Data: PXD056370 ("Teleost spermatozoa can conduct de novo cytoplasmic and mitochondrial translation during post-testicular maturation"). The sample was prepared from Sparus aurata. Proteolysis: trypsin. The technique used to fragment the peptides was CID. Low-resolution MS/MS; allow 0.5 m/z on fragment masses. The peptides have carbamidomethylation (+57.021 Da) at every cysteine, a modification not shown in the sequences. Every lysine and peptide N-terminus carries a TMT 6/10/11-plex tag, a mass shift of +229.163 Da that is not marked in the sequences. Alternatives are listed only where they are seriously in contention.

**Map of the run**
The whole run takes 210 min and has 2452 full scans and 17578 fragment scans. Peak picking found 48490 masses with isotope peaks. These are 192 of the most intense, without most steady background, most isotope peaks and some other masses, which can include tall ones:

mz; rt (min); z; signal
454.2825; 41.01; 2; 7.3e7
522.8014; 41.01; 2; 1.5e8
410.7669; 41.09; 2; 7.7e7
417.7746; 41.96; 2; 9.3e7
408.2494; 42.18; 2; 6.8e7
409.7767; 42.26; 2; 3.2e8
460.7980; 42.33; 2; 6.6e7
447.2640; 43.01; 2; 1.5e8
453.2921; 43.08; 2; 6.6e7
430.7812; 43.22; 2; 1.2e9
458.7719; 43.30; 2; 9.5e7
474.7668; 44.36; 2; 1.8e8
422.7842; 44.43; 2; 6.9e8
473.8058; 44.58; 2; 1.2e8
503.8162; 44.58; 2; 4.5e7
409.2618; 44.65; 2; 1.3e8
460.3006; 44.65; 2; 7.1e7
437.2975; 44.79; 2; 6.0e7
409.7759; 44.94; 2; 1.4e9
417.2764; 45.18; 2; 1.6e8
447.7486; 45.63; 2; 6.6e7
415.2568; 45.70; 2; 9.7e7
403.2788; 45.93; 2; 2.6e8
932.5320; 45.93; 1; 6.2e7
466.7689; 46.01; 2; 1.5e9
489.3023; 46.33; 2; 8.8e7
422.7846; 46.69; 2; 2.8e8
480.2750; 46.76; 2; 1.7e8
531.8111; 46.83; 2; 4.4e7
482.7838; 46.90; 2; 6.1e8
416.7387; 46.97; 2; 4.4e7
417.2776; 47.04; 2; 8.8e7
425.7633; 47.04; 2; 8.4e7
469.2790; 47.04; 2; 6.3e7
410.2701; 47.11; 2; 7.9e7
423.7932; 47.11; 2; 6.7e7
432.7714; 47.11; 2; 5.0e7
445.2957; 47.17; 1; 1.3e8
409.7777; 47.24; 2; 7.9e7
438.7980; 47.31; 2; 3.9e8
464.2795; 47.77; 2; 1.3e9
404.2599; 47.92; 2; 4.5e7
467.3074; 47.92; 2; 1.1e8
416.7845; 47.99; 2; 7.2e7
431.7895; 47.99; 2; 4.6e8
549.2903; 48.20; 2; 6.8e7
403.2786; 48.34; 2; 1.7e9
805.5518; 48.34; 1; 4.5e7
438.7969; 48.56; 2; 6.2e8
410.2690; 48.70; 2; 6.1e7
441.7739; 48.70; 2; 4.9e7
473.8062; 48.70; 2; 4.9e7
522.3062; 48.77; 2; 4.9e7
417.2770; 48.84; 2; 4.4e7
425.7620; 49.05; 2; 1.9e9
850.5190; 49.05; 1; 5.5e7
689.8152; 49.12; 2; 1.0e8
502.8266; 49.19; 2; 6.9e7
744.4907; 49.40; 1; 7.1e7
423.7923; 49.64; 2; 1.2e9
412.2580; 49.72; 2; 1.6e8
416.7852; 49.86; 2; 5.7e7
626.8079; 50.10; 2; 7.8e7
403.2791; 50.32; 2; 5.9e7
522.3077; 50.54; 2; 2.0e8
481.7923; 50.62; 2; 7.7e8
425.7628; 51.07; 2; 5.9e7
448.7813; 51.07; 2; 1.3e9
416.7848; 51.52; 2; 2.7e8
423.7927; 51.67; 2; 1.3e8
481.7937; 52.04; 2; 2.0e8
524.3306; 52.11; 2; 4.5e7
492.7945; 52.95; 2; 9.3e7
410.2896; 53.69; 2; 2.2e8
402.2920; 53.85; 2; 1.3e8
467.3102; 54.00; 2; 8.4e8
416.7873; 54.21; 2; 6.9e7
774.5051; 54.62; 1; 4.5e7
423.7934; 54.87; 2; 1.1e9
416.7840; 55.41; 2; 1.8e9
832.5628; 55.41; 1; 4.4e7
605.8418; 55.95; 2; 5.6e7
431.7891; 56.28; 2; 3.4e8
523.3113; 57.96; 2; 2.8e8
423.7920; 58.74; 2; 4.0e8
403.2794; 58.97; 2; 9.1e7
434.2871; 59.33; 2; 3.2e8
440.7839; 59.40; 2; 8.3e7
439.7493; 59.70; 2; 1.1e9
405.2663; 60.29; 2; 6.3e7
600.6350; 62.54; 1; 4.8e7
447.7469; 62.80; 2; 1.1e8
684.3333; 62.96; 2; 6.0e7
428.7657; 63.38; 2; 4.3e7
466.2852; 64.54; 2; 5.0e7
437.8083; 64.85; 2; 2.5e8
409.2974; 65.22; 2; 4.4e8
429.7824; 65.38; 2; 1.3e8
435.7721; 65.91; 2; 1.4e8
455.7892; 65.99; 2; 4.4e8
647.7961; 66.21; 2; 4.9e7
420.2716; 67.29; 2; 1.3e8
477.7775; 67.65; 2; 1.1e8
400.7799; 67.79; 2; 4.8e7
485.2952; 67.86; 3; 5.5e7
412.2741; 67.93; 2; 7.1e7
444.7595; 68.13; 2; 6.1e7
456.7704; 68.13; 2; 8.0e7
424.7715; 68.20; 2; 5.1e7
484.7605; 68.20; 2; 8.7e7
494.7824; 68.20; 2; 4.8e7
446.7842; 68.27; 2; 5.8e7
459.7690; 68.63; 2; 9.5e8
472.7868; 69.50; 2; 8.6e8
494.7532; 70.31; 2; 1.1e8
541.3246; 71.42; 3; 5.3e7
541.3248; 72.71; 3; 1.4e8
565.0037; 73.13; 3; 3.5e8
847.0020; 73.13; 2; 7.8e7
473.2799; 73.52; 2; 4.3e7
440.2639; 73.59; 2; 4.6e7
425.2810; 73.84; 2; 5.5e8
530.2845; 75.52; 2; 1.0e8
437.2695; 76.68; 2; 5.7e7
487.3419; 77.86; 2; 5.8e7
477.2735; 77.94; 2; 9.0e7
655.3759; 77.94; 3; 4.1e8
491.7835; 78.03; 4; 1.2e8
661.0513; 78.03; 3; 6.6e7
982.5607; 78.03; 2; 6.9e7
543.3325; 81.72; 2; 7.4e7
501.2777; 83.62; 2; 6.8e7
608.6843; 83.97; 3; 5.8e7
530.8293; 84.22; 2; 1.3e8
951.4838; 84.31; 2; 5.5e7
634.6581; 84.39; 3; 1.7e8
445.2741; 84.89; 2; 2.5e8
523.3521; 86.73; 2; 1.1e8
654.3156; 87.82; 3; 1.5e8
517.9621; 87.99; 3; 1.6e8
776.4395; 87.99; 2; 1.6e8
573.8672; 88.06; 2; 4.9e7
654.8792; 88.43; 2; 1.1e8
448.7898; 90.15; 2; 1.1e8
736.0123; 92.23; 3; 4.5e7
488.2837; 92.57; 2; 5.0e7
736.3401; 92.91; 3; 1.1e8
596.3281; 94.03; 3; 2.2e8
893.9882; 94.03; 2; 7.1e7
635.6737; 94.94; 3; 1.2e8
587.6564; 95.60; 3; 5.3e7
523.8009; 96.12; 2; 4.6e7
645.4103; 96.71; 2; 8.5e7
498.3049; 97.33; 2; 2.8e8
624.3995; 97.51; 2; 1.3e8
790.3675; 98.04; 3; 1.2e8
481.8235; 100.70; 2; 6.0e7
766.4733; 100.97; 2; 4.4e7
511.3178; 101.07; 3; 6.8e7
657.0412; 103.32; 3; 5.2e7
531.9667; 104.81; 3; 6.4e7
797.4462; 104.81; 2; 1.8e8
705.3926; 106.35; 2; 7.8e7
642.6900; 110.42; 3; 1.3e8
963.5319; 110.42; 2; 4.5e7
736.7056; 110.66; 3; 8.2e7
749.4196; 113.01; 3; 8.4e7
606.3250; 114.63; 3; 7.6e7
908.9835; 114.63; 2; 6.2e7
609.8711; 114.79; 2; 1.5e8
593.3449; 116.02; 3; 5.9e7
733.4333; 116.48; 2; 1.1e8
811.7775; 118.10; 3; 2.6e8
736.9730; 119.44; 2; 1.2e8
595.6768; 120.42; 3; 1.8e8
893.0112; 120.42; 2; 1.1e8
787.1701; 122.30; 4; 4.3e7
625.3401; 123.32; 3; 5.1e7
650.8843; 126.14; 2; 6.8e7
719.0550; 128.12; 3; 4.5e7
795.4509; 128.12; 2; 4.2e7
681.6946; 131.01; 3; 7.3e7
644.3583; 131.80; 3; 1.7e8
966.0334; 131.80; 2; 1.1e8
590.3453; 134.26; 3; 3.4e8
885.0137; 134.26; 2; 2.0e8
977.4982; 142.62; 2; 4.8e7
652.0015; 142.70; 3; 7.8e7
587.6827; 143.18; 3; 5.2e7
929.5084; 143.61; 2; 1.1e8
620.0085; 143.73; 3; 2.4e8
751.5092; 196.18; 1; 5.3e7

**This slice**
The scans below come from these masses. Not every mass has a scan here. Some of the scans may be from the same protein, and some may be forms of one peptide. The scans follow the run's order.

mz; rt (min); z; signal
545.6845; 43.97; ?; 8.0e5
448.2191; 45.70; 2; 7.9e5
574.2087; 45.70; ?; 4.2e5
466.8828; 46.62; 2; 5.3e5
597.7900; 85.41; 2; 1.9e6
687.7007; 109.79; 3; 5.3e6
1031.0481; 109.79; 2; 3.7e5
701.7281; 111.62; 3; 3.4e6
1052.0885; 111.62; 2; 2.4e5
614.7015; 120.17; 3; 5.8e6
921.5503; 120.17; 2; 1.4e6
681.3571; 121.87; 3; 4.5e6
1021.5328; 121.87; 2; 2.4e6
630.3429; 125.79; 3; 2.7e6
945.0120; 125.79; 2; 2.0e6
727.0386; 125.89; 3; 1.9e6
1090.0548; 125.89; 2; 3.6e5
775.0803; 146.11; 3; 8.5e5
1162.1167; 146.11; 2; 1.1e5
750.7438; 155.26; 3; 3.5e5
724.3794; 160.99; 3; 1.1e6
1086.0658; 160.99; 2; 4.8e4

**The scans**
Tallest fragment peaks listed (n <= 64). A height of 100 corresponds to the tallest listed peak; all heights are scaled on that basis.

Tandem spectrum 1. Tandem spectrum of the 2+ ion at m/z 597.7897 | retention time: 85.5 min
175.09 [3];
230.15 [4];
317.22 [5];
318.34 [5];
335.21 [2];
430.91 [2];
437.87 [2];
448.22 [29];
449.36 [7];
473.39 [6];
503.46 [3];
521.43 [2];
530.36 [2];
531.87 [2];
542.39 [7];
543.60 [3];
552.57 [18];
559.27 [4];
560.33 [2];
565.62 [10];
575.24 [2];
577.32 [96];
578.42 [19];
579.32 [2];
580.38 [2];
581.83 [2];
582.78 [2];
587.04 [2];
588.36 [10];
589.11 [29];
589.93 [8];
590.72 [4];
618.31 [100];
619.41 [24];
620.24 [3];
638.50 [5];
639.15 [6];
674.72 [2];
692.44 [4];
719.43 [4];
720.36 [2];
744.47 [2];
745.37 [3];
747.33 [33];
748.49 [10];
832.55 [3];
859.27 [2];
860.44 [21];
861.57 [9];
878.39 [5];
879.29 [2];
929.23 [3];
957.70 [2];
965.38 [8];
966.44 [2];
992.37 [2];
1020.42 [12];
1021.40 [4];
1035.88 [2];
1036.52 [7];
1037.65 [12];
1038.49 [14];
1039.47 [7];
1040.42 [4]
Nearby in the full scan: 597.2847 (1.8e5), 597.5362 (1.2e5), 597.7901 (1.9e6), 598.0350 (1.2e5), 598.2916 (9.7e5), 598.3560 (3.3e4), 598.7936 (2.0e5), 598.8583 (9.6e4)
Fragment annotation: 175.09 is y1; 448.22 is y3; 577.32 is y4; 692.44 is y5; 878.39 is y6; 317.22 is b1; 618.31 is b3; 747.33 is b4; 860.44 is b5; 1020.42 is b6; 559.27 is y4-H2O; 719.43 is a4; 589.11 is prec-H2O^2+; 449.36 is y3 13C; 578.42 is y4 13C; 619.41 is b3 13C; 748.49 is b4 13C; 861.57 is b5 13C; 879.29 is y6 13C; 1021.40 is b6 13C
Possible peptides: {"SWDELCR": "fair", "SWDEICR": "speculative"}
The sequence fits with Ile and with Leu.
Source protein: Dynein axonemal heavy chain 7 (DNAH7, A0A671W003)

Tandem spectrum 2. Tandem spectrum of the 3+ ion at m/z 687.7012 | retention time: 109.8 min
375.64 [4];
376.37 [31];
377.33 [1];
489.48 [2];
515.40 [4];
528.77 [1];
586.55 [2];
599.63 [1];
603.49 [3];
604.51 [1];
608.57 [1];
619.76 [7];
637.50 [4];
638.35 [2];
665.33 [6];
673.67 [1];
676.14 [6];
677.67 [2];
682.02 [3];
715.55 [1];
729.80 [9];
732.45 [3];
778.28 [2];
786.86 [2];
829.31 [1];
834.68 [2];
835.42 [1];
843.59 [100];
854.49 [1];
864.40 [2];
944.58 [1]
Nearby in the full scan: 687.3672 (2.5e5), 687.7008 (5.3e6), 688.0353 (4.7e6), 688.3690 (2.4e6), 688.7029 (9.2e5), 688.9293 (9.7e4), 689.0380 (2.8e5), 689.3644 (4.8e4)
Fragment annotation: 376.37 is y1; 489.48 is y2; 603.49 is y3; 732.45 is y4; 515.40 is b3; 665.33 is b10^2+; 729.80 is b11^2+; 786.86 is b12^2+; 843.59 is b13^2+; 834.68 is b13-H2O^2+; 682.02 is prec-H2O^3+; 377.33 is y1 13C; 604.51 is y3 13C
Possible peptides: {"DVAPLEDSCLENIK": "good"}
Source protein: Dynein axonemal heavy chain 7 (DNAH7, A0A671W003)

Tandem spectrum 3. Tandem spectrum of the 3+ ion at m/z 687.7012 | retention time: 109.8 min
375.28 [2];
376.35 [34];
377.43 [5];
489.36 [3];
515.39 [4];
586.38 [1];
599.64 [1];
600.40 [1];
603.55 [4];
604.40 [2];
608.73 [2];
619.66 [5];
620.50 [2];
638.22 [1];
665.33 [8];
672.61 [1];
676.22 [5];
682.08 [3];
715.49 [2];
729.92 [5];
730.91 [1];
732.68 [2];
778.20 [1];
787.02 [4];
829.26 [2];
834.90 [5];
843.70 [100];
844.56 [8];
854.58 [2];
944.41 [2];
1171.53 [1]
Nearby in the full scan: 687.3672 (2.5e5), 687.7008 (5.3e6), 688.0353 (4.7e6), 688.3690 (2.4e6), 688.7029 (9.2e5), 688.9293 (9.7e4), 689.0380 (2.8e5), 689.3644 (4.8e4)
The same precursor as scan 2 and at about the same time. Recurring here: that scan's b3, b10^2+, b11^2+, b12^2+, b13^2+, y1, y2 and y3.
Fragment annotation: 376.35 is y1; 489.36 is y2; 603.55 is y3; 515.39 is b3; 854.58 is b6; 665.33 is b10^2+; 729.92 is b11^2+; 787.02 is b12^2+; 843.70 is b13^2+; 715.49 is y4-NH3; 682.08 is prec-H2O^3+; 377.43 is y1 13C; 604.40 is y3 13C
Possible peptides: {"DVAPLEDSCLENIK": "good"}
Source protein: Dynein axonemal heavy chain 7 (DNAH7, A0A671W003)

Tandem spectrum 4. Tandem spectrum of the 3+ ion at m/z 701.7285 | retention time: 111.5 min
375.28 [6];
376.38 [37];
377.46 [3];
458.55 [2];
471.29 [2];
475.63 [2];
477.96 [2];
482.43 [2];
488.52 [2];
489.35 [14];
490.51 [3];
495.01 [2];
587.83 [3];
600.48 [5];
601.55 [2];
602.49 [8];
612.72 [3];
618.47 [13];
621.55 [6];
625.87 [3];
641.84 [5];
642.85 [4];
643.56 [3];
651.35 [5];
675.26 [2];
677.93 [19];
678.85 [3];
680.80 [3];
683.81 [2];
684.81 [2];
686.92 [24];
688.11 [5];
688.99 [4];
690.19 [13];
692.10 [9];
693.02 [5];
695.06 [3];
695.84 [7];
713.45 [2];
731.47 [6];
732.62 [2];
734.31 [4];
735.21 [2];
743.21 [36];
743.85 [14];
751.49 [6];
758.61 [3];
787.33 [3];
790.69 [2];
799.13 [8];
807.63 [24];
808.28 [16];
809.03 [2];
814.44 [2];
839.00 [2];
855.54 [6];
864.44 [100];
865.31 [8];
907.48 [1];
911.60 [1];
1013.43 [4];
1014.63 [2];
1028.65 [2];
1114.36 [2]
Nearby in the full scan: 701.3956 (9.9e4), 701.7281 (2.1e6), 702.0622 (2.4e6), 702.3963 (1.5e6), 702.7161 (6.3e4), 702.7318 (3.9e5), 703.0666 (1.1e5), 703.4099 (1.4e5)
Fragment annotation: 376.38 is y1; 489.35 is y2; 618.47 is y3; 731.47 is y4; 751.49 is y11^2+; 602.49 is b4; 911.60 is b7; 621.55 is b10^2+; 686.92 is b11^2+; 743.85 is b12^2+; 808.28 is b13^2+; 864.44 is b14^2+; 600.48 is y3-H2O; 677.93 is b11-H2O^2+; 799.13 is b13-H2O^2+; 377.46 is y1 13C; 490.51 is y2 13C; 732.62 is y4 13C
Possible peptides: {"ALSTPPDTQTMIELK": "firm"}
Source protein: Dynein axonemal heavy chain 7 (DNAH7, A0A671W003)

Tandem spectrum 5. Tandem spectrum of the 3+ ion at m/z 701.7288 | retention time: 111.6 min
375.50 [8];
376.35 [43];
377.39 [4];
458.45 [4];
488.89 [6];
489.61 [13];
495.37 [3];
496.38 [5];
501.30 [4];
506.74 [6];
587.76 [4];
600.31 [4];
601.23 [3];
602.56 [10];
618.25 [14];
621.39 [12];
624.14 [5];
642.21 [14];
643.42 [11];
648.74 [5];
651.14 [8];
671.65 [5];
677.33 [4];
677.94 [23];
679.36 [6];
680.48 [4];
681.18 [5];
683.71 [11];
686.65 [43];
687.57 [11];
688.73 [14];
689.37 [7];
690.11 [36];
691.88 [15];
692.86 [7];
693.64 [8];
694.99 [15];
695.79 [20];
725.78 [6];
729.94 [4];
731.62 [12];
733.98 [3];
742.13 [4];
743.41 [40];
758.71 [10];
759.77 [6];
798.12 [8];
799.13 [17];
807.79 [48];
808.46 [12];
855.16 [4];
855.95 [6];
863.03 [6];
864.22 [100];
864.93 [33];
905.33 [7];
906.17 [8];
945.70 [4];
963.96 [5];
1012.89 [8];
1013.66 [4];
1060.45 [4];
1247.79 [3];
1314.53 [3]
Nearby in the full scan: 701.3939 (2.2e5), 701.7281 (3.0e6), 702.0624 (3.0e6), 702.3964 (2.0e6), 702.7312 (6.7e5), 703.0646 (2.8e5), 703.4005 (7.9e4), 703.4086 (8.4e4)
The same precursor as scan 4 and at about the same time. The peaks in common include that scan's b11^2+, b12^2+, b13^2+, b14^2+, y1, y2, y3 and y4.
Fragment annotation: 376.35 is y1; 489.61 is y2; 618.25 is y3; 731.62 is y4; 501.30 is b3; 602.56 is b4; 621.39 is b10^2+; 686.65 is b11^2+; 743.41 is b12^2+; 807.79 is b13^2+; 864.22 is b14^2+; 945.70 is y6-H2O; 677.94 is b11-H2O^2+; 799.13 is b13-H2O^2+; 695.79 is prec-H2O^3+; 377.39 is y1 13C
Possible peptides: {"ALSTPPDTQTMIELK": "firm"}
Source protein: Dynein axonemal heavy chain 7 (DNAH7, A0A671W003)

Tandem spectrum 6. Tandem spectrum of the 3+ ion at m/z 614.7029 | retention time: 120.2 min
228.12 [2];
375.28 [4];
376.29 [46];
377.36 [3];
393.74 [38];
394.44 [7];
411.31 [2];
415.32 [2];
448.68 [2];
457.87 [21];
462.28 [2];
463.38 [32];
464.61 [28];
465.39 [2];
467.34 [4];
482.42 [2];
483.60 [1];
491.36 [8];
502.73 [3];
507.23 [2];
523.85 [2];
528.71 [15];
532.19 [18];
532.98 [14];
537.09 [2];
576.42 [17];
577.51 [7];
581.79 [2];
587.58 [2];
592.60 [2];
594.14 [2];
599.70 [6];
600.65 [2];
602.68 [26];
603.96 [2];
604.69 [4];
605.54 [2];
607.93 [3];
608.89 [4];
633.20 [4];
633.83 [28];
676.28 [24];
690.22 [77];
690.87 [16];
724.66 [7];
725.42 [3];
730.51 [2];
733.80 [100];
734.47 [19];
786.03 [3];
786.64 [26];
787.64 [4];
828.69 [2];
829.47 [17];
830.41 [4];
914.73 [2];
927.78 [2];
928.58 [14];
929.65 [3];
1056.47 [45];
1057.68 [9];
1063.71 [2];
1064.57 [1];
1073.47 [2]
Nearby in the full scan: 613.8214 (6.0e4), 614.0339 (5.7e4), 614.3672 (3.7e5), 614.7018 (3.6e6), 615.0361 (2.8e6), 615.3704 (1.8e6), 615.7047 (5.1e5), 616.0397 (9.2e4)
Fragment annotation: 376.29 is y1; 463.38 is y2; 576.42 is y3; 786.64 is y5; 393.74 is y5^2+; 914.73 is y6; 457.87 is y6^2+; 829.47 is b5; 928.58 is b6; 1056.47 is b7; 528.71 is b7^2+; 633.83 is b9^2+; 690.22 is b10^2+; 733.80 is b11^2+; 377.36 is y1 13C; 787.64 is y5 13C; 830.41 is b5 13C; 929.65 is b6 13C
Possible peptides: {"ELEEVVQPIISK": "firm"}
Source protein: Endoplasmic reticulum chaperone BIP (HSPA5, A0A671V0X6)

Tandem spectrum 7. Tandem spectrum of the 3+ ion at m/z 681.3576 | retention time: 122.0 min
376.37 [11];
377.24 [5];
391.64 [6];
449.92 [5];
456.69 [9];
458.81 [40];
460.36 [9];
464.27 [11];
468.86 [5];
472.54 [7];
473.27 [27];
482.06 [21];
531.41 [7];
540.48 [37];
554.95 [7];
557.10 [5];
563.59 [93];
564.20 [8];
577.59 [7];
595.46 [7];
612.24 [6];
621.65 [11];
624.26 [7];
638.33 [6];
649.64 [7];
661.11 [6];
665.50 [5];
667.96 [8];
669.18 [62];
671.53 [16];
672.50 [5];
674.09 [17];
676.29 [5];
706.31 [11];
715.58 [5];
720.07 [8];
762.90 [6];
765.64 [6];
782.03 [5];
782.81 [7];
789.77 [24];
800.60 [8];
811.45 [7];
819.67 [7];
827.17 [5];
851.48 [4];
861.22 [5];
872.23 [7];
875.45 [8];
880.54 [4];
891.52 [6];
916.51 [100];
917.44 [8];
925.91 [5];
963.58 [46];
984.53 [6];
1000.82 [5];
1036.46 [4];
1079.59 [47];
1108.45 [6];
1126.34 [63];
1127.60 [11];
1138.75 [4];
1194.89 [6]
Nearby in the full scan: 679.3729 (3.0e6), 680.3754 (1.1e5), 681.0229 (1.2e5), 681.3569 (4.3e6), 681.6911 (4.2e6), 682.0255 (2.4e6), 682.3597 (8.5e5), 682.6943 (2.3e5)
Fragment annotation: 464.27 is y4; 706.31 is y6; 916.51 is y8; 458.81 is y8^2+; 1079.59 is y9; 540.48 is y9^2+; 621.65 is y10^2+; 800.60 is b5; 963.58 is b6; 563.59 is b7^2+; 669.18 is b9^2+; 789.77 is b11^2+; 671.53 is a4; 917.44 is y8 13C
Possible peptides: {"ELLNTYYPIEIDSSR": "firm"}
Source protein: 5'-nucleotidase (NT5C3B, A0A671XPD1)

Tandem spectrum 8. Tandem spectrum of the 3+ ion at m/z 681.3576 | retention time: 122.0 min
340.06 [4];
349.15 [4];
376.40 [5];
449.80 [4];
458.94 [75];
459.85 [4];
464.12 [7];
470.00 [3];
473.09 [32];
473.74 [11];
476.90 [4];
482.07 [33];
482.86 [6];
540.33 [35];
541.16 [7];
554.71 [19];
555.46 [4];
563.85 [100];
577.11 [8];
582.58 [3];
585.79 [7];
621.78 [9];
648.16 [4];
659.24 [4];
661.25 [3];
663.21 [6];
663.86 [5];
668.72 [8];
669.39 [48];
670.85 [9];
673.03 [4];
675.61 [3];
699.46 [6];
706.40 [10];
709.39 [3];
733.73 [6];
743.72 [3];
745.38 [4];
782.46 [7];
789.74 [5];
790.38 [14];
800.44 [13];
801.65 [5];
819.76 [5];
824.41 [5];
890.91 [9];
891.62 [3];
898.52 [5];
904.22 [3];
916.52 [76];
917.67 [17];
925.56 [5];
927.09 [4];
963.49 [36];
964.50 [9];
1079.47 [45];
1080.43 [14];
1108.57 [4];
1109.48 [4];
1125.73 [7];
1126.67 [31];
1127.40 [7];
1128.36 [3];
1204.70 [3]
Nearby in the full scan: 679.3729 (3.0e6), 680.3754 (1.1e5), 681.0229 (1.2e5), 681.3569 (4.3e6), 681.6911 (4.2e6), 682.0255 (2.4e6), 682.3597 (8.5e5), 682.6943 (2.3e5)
The same precursor as scan 7 and at about the same time. Recurring here: scan 7's b7^2+, y4, y6, y8, y8^2+, y9, y9^2+ and y10^2+.
Fragment annotation: 349.15 is y3; 464.12 is y4; 577.11 is y5; 706.40 is y6; 916.52 is y8; 458.94 is y8^2+; 1079.47 is y9; 540.33 is y9^2+; 621.78 is y10^2+; 699.46 is b4; 800.44 is b5; 963.49 is b6; 1126.67 is b7; 563.85 is b7^2+; 790.38 is b11^2+; 890.91 is b13^2+; 782.46 is b5-H2O; 1108.57 is b7-H2O; 554.71 is b7-H2O^2+; 917.67 is y8 13C; 964.50 is b6 13C; 1080.43 is y9 13C; 1109.48 is b7-H2O 13C
Possible peptides: {"ELLNTYYPIEIDSSR": "firm"}
Source protein: 5'-nucleotidase (NT5C3B, A0A671XPD1)

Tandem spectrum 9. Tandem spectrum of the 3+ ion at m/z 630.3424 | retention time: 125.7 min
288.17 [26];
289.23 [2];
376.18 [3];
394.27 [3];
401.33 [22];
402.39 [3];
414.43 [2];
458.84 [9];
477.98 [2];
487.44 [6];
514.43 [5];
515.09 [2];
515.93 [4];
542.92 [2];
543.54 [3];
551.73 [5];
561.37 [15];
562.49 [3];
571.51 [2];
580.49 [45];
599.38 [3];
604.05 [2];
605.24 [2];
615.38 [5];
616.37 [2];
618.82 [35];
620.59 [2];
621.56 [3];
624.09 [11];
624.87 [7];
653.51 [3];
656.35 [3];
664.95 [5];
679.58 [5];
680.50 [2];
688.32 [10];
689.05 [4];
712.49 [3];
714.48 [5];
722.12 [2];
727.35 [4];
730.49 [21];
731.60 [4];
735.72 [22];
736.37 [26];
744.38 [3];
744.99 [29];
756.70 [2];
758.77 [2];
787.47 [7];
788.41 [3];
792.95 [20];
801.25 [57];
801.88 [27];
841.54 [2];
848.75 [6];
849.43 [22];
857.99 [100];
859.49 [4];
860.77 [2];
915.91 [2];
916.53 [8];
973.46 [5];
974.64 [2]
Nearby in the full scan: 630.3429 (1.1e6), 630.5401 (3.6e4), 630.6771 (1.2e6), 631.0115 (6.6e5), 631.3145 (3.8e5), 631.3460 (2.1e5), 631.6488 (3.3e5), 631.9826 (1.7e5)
Fragment annotation: 288.17 is y2; 401.33 is y3; 514.43 is y4; 615.38 is y5; 730.49 is y6; 859.49 is y7; 973.46 is y8; 487.44 is y8^2+; 551.73 is y9^2+; 664.95 is y11^2+; 414.43 is b2; 561.37 is b3; 787.47 is b5; 916.53 is b6; 458.84 is b6^2+; 515.93 is b7^2+; 580.49 is b8^2+; 688.32 is b10^2+; 744.99 is b11^2+; 801.25 is b12^2+; 857.99 is b13^2+; 712.49 is y6-H2O; 841.54 is y7-H2O; 736.37 is b11-H2O^2+ or b11-NH3^2+; 849.43 is b13-H2O^2+ or b13-NH3^2+; 402.39 is y3 13C; 562.49 is b3 13C; 616.37 is y5 13C; 731.60 is y6 13C; 788.41 is b5 13C; 974.64 is y8 13C
Possible peptides: {"LAFPEENEDTLLLR": "firm"}
Source protein: Dynein axonemal heavy chain 7 (DNAH7, A0A671W003)

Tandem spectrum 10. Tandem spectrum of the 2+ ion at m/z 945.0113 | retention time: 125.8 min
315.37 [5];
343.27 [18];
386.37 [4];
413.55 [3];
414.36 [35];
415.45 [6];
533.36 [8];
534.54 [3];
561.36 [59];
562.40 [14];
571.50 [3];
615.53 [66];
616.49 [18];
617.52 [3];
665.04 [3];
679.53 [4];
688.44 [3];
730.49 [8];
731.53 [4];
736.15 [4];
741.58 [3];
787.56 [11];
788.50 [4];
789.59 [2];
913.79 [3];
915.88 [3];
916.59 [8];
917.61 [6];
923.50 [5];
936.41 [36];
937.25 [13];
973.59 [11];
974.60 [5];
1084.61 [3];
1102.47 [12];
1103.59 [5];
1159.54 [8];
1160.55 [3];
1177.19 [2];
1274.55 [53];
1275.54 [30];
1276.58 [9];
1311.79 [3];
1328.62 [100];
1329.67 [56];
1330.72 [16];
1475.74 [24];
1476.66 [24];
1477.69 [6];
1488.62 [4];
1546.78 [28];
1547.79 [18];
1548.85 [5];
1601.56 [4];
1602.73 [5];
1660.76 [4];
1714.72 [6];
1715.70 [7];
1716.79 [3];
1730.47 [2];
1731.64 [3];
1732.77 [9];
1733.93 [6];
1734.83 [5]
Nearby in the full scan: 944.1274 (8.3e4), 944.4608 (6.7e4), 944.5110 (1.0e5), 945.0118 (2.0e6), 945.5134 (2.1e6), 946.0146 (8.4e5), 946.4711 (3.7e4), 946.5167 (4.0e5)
Same neutral mass as scan 9, at another charge and at about the same time. The peaks in common include scan 9's b2, b3, b5, b6, y5, y6, y8 and y11^2+.
Fragment annotation: 615.53 is y5; 730.49 is y6; 973.59 is y8; 1102.47 is y9; 1328.62 is y11; 665.04 is y11^2+; 1475.74 is y12; 1546.78 is y13; 343.27 is b1; 414.36 is b2; 561.36 is b3; 787.56 is b5; 916.59 is b6; 1159.54 is b8; 1274.55 is b9; 1488.62 is b11; 1714.72 is b13; 1084.61 is y9-H2O; 1311.79 is y11-NH3; 315.37 is a1; 386.37 is a2; 533.36 is a3; 936.41 is prec-H2O^2+; 415.45 is b2 13C; 562.40 is b3 13C; 731.53 is y6 13C; 788.50 is b5 13C; 917.61 is b6 13C; 974.60 is y8 13C; 1103.59 is y9 13C; 1160.55 is b8 13C; 1275.54 is b9 13C; 1329.67 is y11 13C; 1476.66 is y12 13C; 1547.79 is y13 13C; 1715.70 is b13 13C
Possible peptides: {"LAFPEENEDTLLLR": "firm"}
Source protein: Dynein axonemal heavy chain 7 (DNAH7, A0A671W003)

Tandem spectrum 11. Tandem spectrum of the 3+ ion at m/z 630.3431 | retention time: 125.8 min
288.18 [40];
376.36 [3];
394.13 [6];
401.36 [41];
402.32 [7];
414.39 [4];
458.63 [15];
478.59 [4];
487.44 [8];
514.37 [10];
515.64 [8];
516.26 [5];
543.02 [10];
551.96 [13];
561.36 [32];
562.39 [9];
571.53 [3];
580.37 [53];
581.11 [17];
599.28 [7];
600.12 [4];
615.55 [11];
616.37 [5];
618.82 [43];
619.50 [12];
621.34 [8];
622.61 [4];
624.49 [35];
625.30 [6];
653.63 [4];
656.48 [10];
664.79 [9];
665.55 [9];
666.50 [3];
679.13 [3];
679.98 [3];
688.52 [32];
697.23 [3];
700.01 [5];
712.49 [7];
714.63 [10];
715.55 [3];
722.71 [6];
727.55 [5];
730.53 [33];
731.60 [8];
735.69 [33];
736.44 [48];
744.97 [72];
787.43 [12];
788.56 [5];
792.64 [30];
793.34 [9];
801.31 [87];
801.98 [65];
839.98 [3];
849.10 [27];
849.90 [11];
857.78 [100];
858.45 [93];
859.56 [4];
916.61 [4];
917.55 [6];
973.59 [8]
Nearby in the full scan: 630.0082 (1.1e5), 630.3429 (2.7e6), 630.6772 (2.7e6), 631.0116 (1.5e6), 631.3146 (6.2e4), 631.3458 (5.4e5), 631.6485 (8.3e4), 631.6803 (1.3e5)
The same neutral mass as scan 10, in a different charge state and at about the same time. Shared peaks include that scan's b2, b3, b5, b6, y5, y6, y8 and y11^2+.
Fragment annotation: 288.18 is y2; 401.36 is y3; 514.37 is y4; 615.55 is y5; 730.53 is y6; 973.59 is y8; 487.44 is y8^2+; 551.96 is y9^2+; 664.79 is y11^2+; 414.39 is b2; 561.36 is b3; 787.43 is b5; 916.61 is b6; 580.37 is b8^2+; 688.52 is b10^2+; 744.97 is b11^2+; 801.31 is b12^2+; 857.78 is b13^2+; 712.49 is y6-H2O; 543.02 is y9-H2O^2+; 792.64 is b12-H2O^2+; 849.10 is b13-H2O^2+; 624.49 is prec-H2O^3+; 402.32 is y3 13C; 562.39 is b3 13C; 731.60 is y6 13C; 788.56 is b5 13C
Possible peptides: {"LAFPEENEDTLLLR": "firm"}
Source protein: Dynein axonemal heavy chain 7 (DNAH7, A0A671W003)

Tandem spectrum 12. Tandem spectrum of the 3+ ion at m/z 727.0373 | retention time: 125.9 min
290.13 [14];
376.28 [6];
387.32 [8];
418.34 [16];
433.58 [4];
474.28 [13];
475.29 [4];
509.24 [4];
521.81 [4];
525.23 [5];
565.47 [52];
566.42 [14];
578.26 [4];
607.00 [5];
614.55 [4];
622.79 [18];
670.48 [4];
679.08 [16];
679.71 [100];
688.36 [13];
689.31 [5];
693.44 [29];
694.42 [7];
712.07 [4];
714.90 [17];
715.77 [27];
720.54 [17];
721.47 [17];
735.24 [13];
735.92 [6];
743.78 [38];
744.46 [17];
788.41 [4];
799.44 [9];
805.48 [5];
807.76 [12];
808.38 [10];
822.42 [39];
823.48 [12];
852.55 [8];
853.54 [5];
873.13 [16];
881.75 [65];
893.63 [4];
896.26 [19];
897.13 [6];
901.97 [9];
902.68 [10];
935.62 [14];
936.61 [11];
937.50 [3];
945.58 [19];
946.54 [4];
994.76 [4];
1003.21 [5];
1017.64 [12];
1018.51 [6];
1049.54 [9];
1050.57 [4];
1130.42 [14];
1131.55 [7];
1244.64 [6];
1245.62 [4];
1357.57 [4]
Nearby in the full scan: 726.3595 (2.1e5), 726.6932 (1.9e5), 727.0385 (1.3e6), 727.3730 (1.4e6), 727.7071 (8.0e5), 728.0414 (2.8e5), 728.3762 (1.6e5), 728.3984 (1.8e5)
Fragment annotation: 290.13 is y2; 418.34 is y3; 565.47 is y4; 693.44 is y5; 822.42 is y6; 935.62 is y7; 1049.54 is y8; 525.23 is y8^2+; 902.68 is b6; 1017.64 is b7; 1244.64 is b9; 622.79 is b9^2+; 679.71 is b10^2+; 743.78 is b11^2+; 808.38 is b12^2+; 881.75 is b13^2+; 945.58 is b14^2+; 1003.21 is b15^2+; 805.48 is y6-NH3; 670.48 is b10-H2O^2+; 735.24 is b11-H2O^2+; 566.42 is y4 13C; 694.42 is y5 13C; 823.48 is y6 13C; 1018.51 is b7 13C; 1050.57 is y8 13C; 1245.62 is b9 13C
Possible peptides: {"LLTDTEDLNLEQFQDR": "firm"}
Source protein: Calmegin (CLGN, A0A671YY17)

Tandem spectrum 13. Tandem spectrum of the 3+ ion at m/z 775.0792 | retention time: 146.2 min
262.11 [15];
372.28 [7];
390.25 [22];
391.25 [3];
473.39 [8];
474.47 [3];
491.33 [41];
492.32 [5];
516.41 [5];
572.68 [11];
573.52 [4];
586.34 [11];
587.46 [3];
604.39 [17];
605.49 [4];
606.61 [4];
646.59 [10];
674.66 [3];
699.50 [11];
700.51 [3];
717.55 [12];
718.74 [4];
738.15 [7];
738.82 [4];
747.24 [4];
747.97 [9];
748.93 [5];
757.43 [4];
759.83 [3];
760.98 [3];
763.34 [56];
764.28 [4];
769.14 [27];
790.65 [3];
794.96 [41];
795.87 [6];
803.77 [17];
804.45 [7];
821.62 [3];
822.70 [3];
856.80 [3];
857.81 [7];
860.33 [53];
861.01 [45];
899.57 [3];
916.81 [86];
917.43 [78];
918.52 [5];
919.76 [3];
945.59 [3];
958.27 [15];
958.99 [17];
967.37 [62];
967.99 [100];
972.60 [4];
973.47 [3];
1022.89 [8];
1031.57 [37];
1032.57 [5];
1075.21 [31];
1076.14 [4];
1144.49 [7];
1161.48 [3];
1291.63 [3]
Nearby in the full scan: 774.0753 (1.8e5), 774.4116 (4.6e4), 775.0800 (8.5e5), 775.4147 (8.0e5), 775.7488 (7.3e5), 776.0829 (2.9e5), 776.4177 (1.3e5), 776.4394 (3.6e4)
Fragment annotation: 262.11 is y2; 390.25 is y3; 491.33 is y4; 604.39 is y5; 717.55 is y6; 473.39 is b2; 1144.49 is b8; 1291.63 is b9; 646.59 is b9^2+; 803.77 is b12^2+; 860.33 is b13^2+; 916.81 is b14^2+; 967.99 is b15^2+; 1075.21 is b17^2+; 372.28 is y3-H2O; 586.34 is y5-H2O; 699.50 is y6-H2O; 899.57 is y8-H2O; 794.96 is b12-H2O^2+; 958.99 is b15-H2O^2+ or b15-NH3^2+; 1031.57 is b7 or b16^2+; 769.14 is prec-H2O^3+; 391.25 is y3 13C; 474.47 is b2 13C; 492.32 is y4 13C; 605.49 is y5 13C; 718.74 is y6 13C
Possible peptides: {"DQSETQLLFDSILLTQSR": "firm"}
Source protein: Dynein axonemal heavy chain 7 (DNAH7, A0A671W003)

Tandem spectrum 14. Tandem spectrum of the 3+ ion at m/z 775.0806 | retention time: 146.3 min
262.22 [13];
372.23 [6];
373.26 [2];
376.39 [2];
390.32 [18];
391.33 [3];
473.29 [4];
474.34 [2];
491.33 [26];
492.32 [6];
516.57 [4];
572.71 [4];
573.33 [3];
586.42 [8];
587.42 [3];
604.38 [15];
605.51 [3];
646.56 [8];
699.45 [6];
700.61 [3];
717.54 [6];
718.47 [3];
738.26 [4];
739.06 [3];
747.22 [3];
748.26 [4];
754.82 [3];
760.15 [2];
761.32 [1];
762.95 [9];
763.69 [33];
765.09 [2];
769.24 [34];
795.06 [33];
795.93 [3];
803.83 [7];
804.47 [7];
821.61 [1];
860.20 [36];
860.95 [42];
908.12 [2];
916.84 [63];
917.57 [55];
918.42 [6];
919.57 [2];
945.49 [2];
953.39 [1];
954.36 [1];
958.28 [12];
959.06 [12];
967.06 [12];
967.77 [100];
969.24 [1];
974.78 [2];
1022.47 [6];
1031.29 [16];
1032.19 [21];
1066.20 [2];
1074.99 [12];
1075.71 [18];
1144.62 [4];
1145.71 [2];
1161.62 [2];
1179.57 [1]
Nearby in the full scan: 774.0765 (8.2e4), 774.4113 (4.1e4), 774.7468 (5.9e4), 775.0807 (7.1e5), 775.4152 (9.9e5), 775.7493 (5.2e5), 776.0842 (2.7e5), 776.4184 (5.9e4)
The same precursor as scan 13 and at about the same time. Shared peaks include that scan's b14^2+, b15^2+, b17^2+, y2, y3, y4, y5 and y6.
Fragment annotation: 262.22 is y2; 390.32 is y3; 491.33 is y4; 604.38 is y5; 717.54 is y6; 917.57 is y8; 1144.62 is b8; 646.56 is b9^2+; 860.95 is b13^2+; 916.84 is b14^2+; 967.77 is b15^2+; 1031.29 is b16^2+; 1074.99 is b17^2+; 372.23 is y3-H2O; 586.42 is y5-H2O; 699.45 is y6-H2O; 795.06 is b12-H2O^2+; 769.24 is prec-H2O^3+; 373.26 is y3-H2O 13C; 391.33 is y3 13C; 492.32 is y4 13C; 605.51 is y5 13C; 700.61 is y6-H2O 13C; 718.47 is y6 13C; 1145.71 is b8 13C
Possible peptides: {"DQSETQLLFDSILLTQSR": "firm"}
Source protein: Dynein axonemal heavy chain 7 (DNAH7, A0A671W003)

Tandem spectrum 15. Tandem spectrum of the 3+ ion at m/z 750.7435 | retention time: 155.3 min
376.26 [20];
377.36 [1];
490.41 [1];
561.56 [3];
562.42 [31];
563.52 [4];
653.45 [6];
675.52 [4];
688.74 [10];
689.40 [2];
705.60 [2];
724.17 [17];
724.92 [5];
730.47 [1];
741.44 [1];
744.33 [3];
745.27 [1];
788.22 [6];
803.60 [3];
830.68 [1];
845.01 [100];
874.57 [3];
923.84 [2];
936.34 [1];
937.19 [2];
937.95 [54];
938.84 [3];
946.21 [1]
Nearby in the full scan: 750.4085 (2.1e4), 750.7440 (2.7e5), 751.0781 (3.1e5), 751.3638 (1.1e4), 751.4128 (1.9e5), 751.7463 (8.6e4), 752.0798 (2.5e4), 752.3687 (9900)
Fragment annotation: 376.26 is y1; 562.42 is y2; 675.52 is y3; 803.60 is y4; 874.57 is y5; 561.56 is b7^2+; 653.45 is b9^2+; 688.74 is b10^2+; 724.17 is b11^2+; 845.01 is b13^2+; 937.95 is b14^2+; 377.36 is y1 13C; 563.52 is y2 13C
Possible peptides: {"EPLMEEYAIAAQLWK": "good"}
Source protein: AMP deaminase (AMPD3, A0A671XF21)

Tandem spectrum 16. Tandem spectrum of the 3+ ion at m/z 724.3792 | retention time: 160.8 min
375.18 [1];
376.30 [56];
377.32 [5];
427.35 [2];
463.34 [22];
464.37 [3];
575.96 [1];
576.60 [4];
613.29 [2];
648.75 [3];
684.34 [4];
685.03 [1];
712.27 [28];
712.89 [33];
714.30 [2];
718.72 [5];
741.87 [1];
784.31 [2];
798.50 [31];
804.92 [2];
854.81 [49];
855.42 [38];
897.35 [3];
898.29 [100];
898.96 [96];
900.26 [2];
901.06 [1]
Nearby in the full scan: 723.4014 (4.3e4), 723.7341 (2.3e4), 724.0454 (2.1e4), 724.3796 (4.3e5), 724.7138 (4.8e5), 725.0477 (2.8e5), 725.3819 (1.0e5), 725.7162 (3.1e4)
Fragment annotation: 376.30 is y1; 463.34 is y2; 576.60 is y3; 648.75 is b10^2+; 684.34 is b11^2+; 798.50 is b13^2+; 854.81 is b14^2+; 898.29 is b15^2+; 718.72 is prec-H2O^3+; 377.32 is y1 13C; 464.37 is y2 13C
Possible peptides: {"SSDDMVFDVAADILSK": "good"}
Source protein: Dynein axonemal heavy chain 7 (DNAH7, A0A671W003)

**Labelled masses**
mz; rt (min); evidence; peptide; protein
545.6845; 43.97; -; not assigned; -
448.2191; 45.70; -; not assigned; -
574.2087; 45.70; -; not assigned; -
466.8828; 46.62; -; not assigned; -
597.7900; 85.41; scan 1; SWDELCR (I or L uncertain); DNAH7
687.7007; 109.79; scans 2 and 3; DVAPLEDSCLENIK; DNAH7
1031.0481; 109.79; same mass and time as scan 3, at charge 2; DVAPLEDSCLENIK; DNAH7
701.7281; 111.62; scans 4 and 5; ALSTPPDTQTMIELK; DNAH7
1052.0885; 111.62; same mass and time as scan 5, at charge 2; ALSTPPDTQTMIELK; DNAH7
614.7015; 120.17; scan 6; ELEEVVQPIISK; HSPA5
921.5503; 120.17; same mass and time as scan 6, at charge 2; ELEEVVQPIISK; HSPA5
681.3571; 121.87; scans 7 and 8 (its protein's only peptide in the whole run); ELLNTYYPIEIDSSR; NT5C3B (rests on one peptide)
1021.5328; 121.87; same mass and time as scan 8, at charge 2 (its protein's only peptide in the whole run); ELLNTYYPIEIDSSR; NT5C3B (rests on one peptide)
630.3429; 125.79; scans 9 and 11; LAFPEENEDTLLLR; DNAH7
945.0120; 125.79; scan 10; LAFPEENEDTLLLR; DNAH7
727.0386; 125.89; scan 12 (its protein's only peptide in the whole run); LLTDTEDLNLEQFQDR; CLGN (rests on one peptide)
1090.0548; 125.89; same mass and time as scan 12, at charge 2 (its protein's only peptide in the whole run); LLTDTEDLNLEQFQDR; CLGN (rests on one peptide)
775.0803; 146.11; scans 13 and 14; DQSETQLLFDSILLTQSR; DNAH7
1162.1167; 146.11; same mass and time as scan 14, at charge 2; DQSETQLLFDSILLTQSR; DNAH7
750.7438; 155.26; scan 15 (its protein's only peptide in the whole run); EPLMEEYAIAAQLWK; AMPD3 (rests on one peptide)
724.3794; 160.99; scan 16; SSDDMVFDVAADILSK; DNAH7
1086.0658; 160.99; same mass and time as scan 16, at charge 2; SSDDMVFDVAADILSK; DNAH7

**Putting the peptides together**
- Scans 1, 2, 3, 4, 5, 9, 10, 11, 13, 14 and 16: 6 peptides of Dynein axonemal heavy chain 7 (DNAH7, A0A671W003). These scans cover residues 62-75, 480-494, 1401-1414, 3207-3213, 3599-3616 and 3624-3639 of its 3904 residues.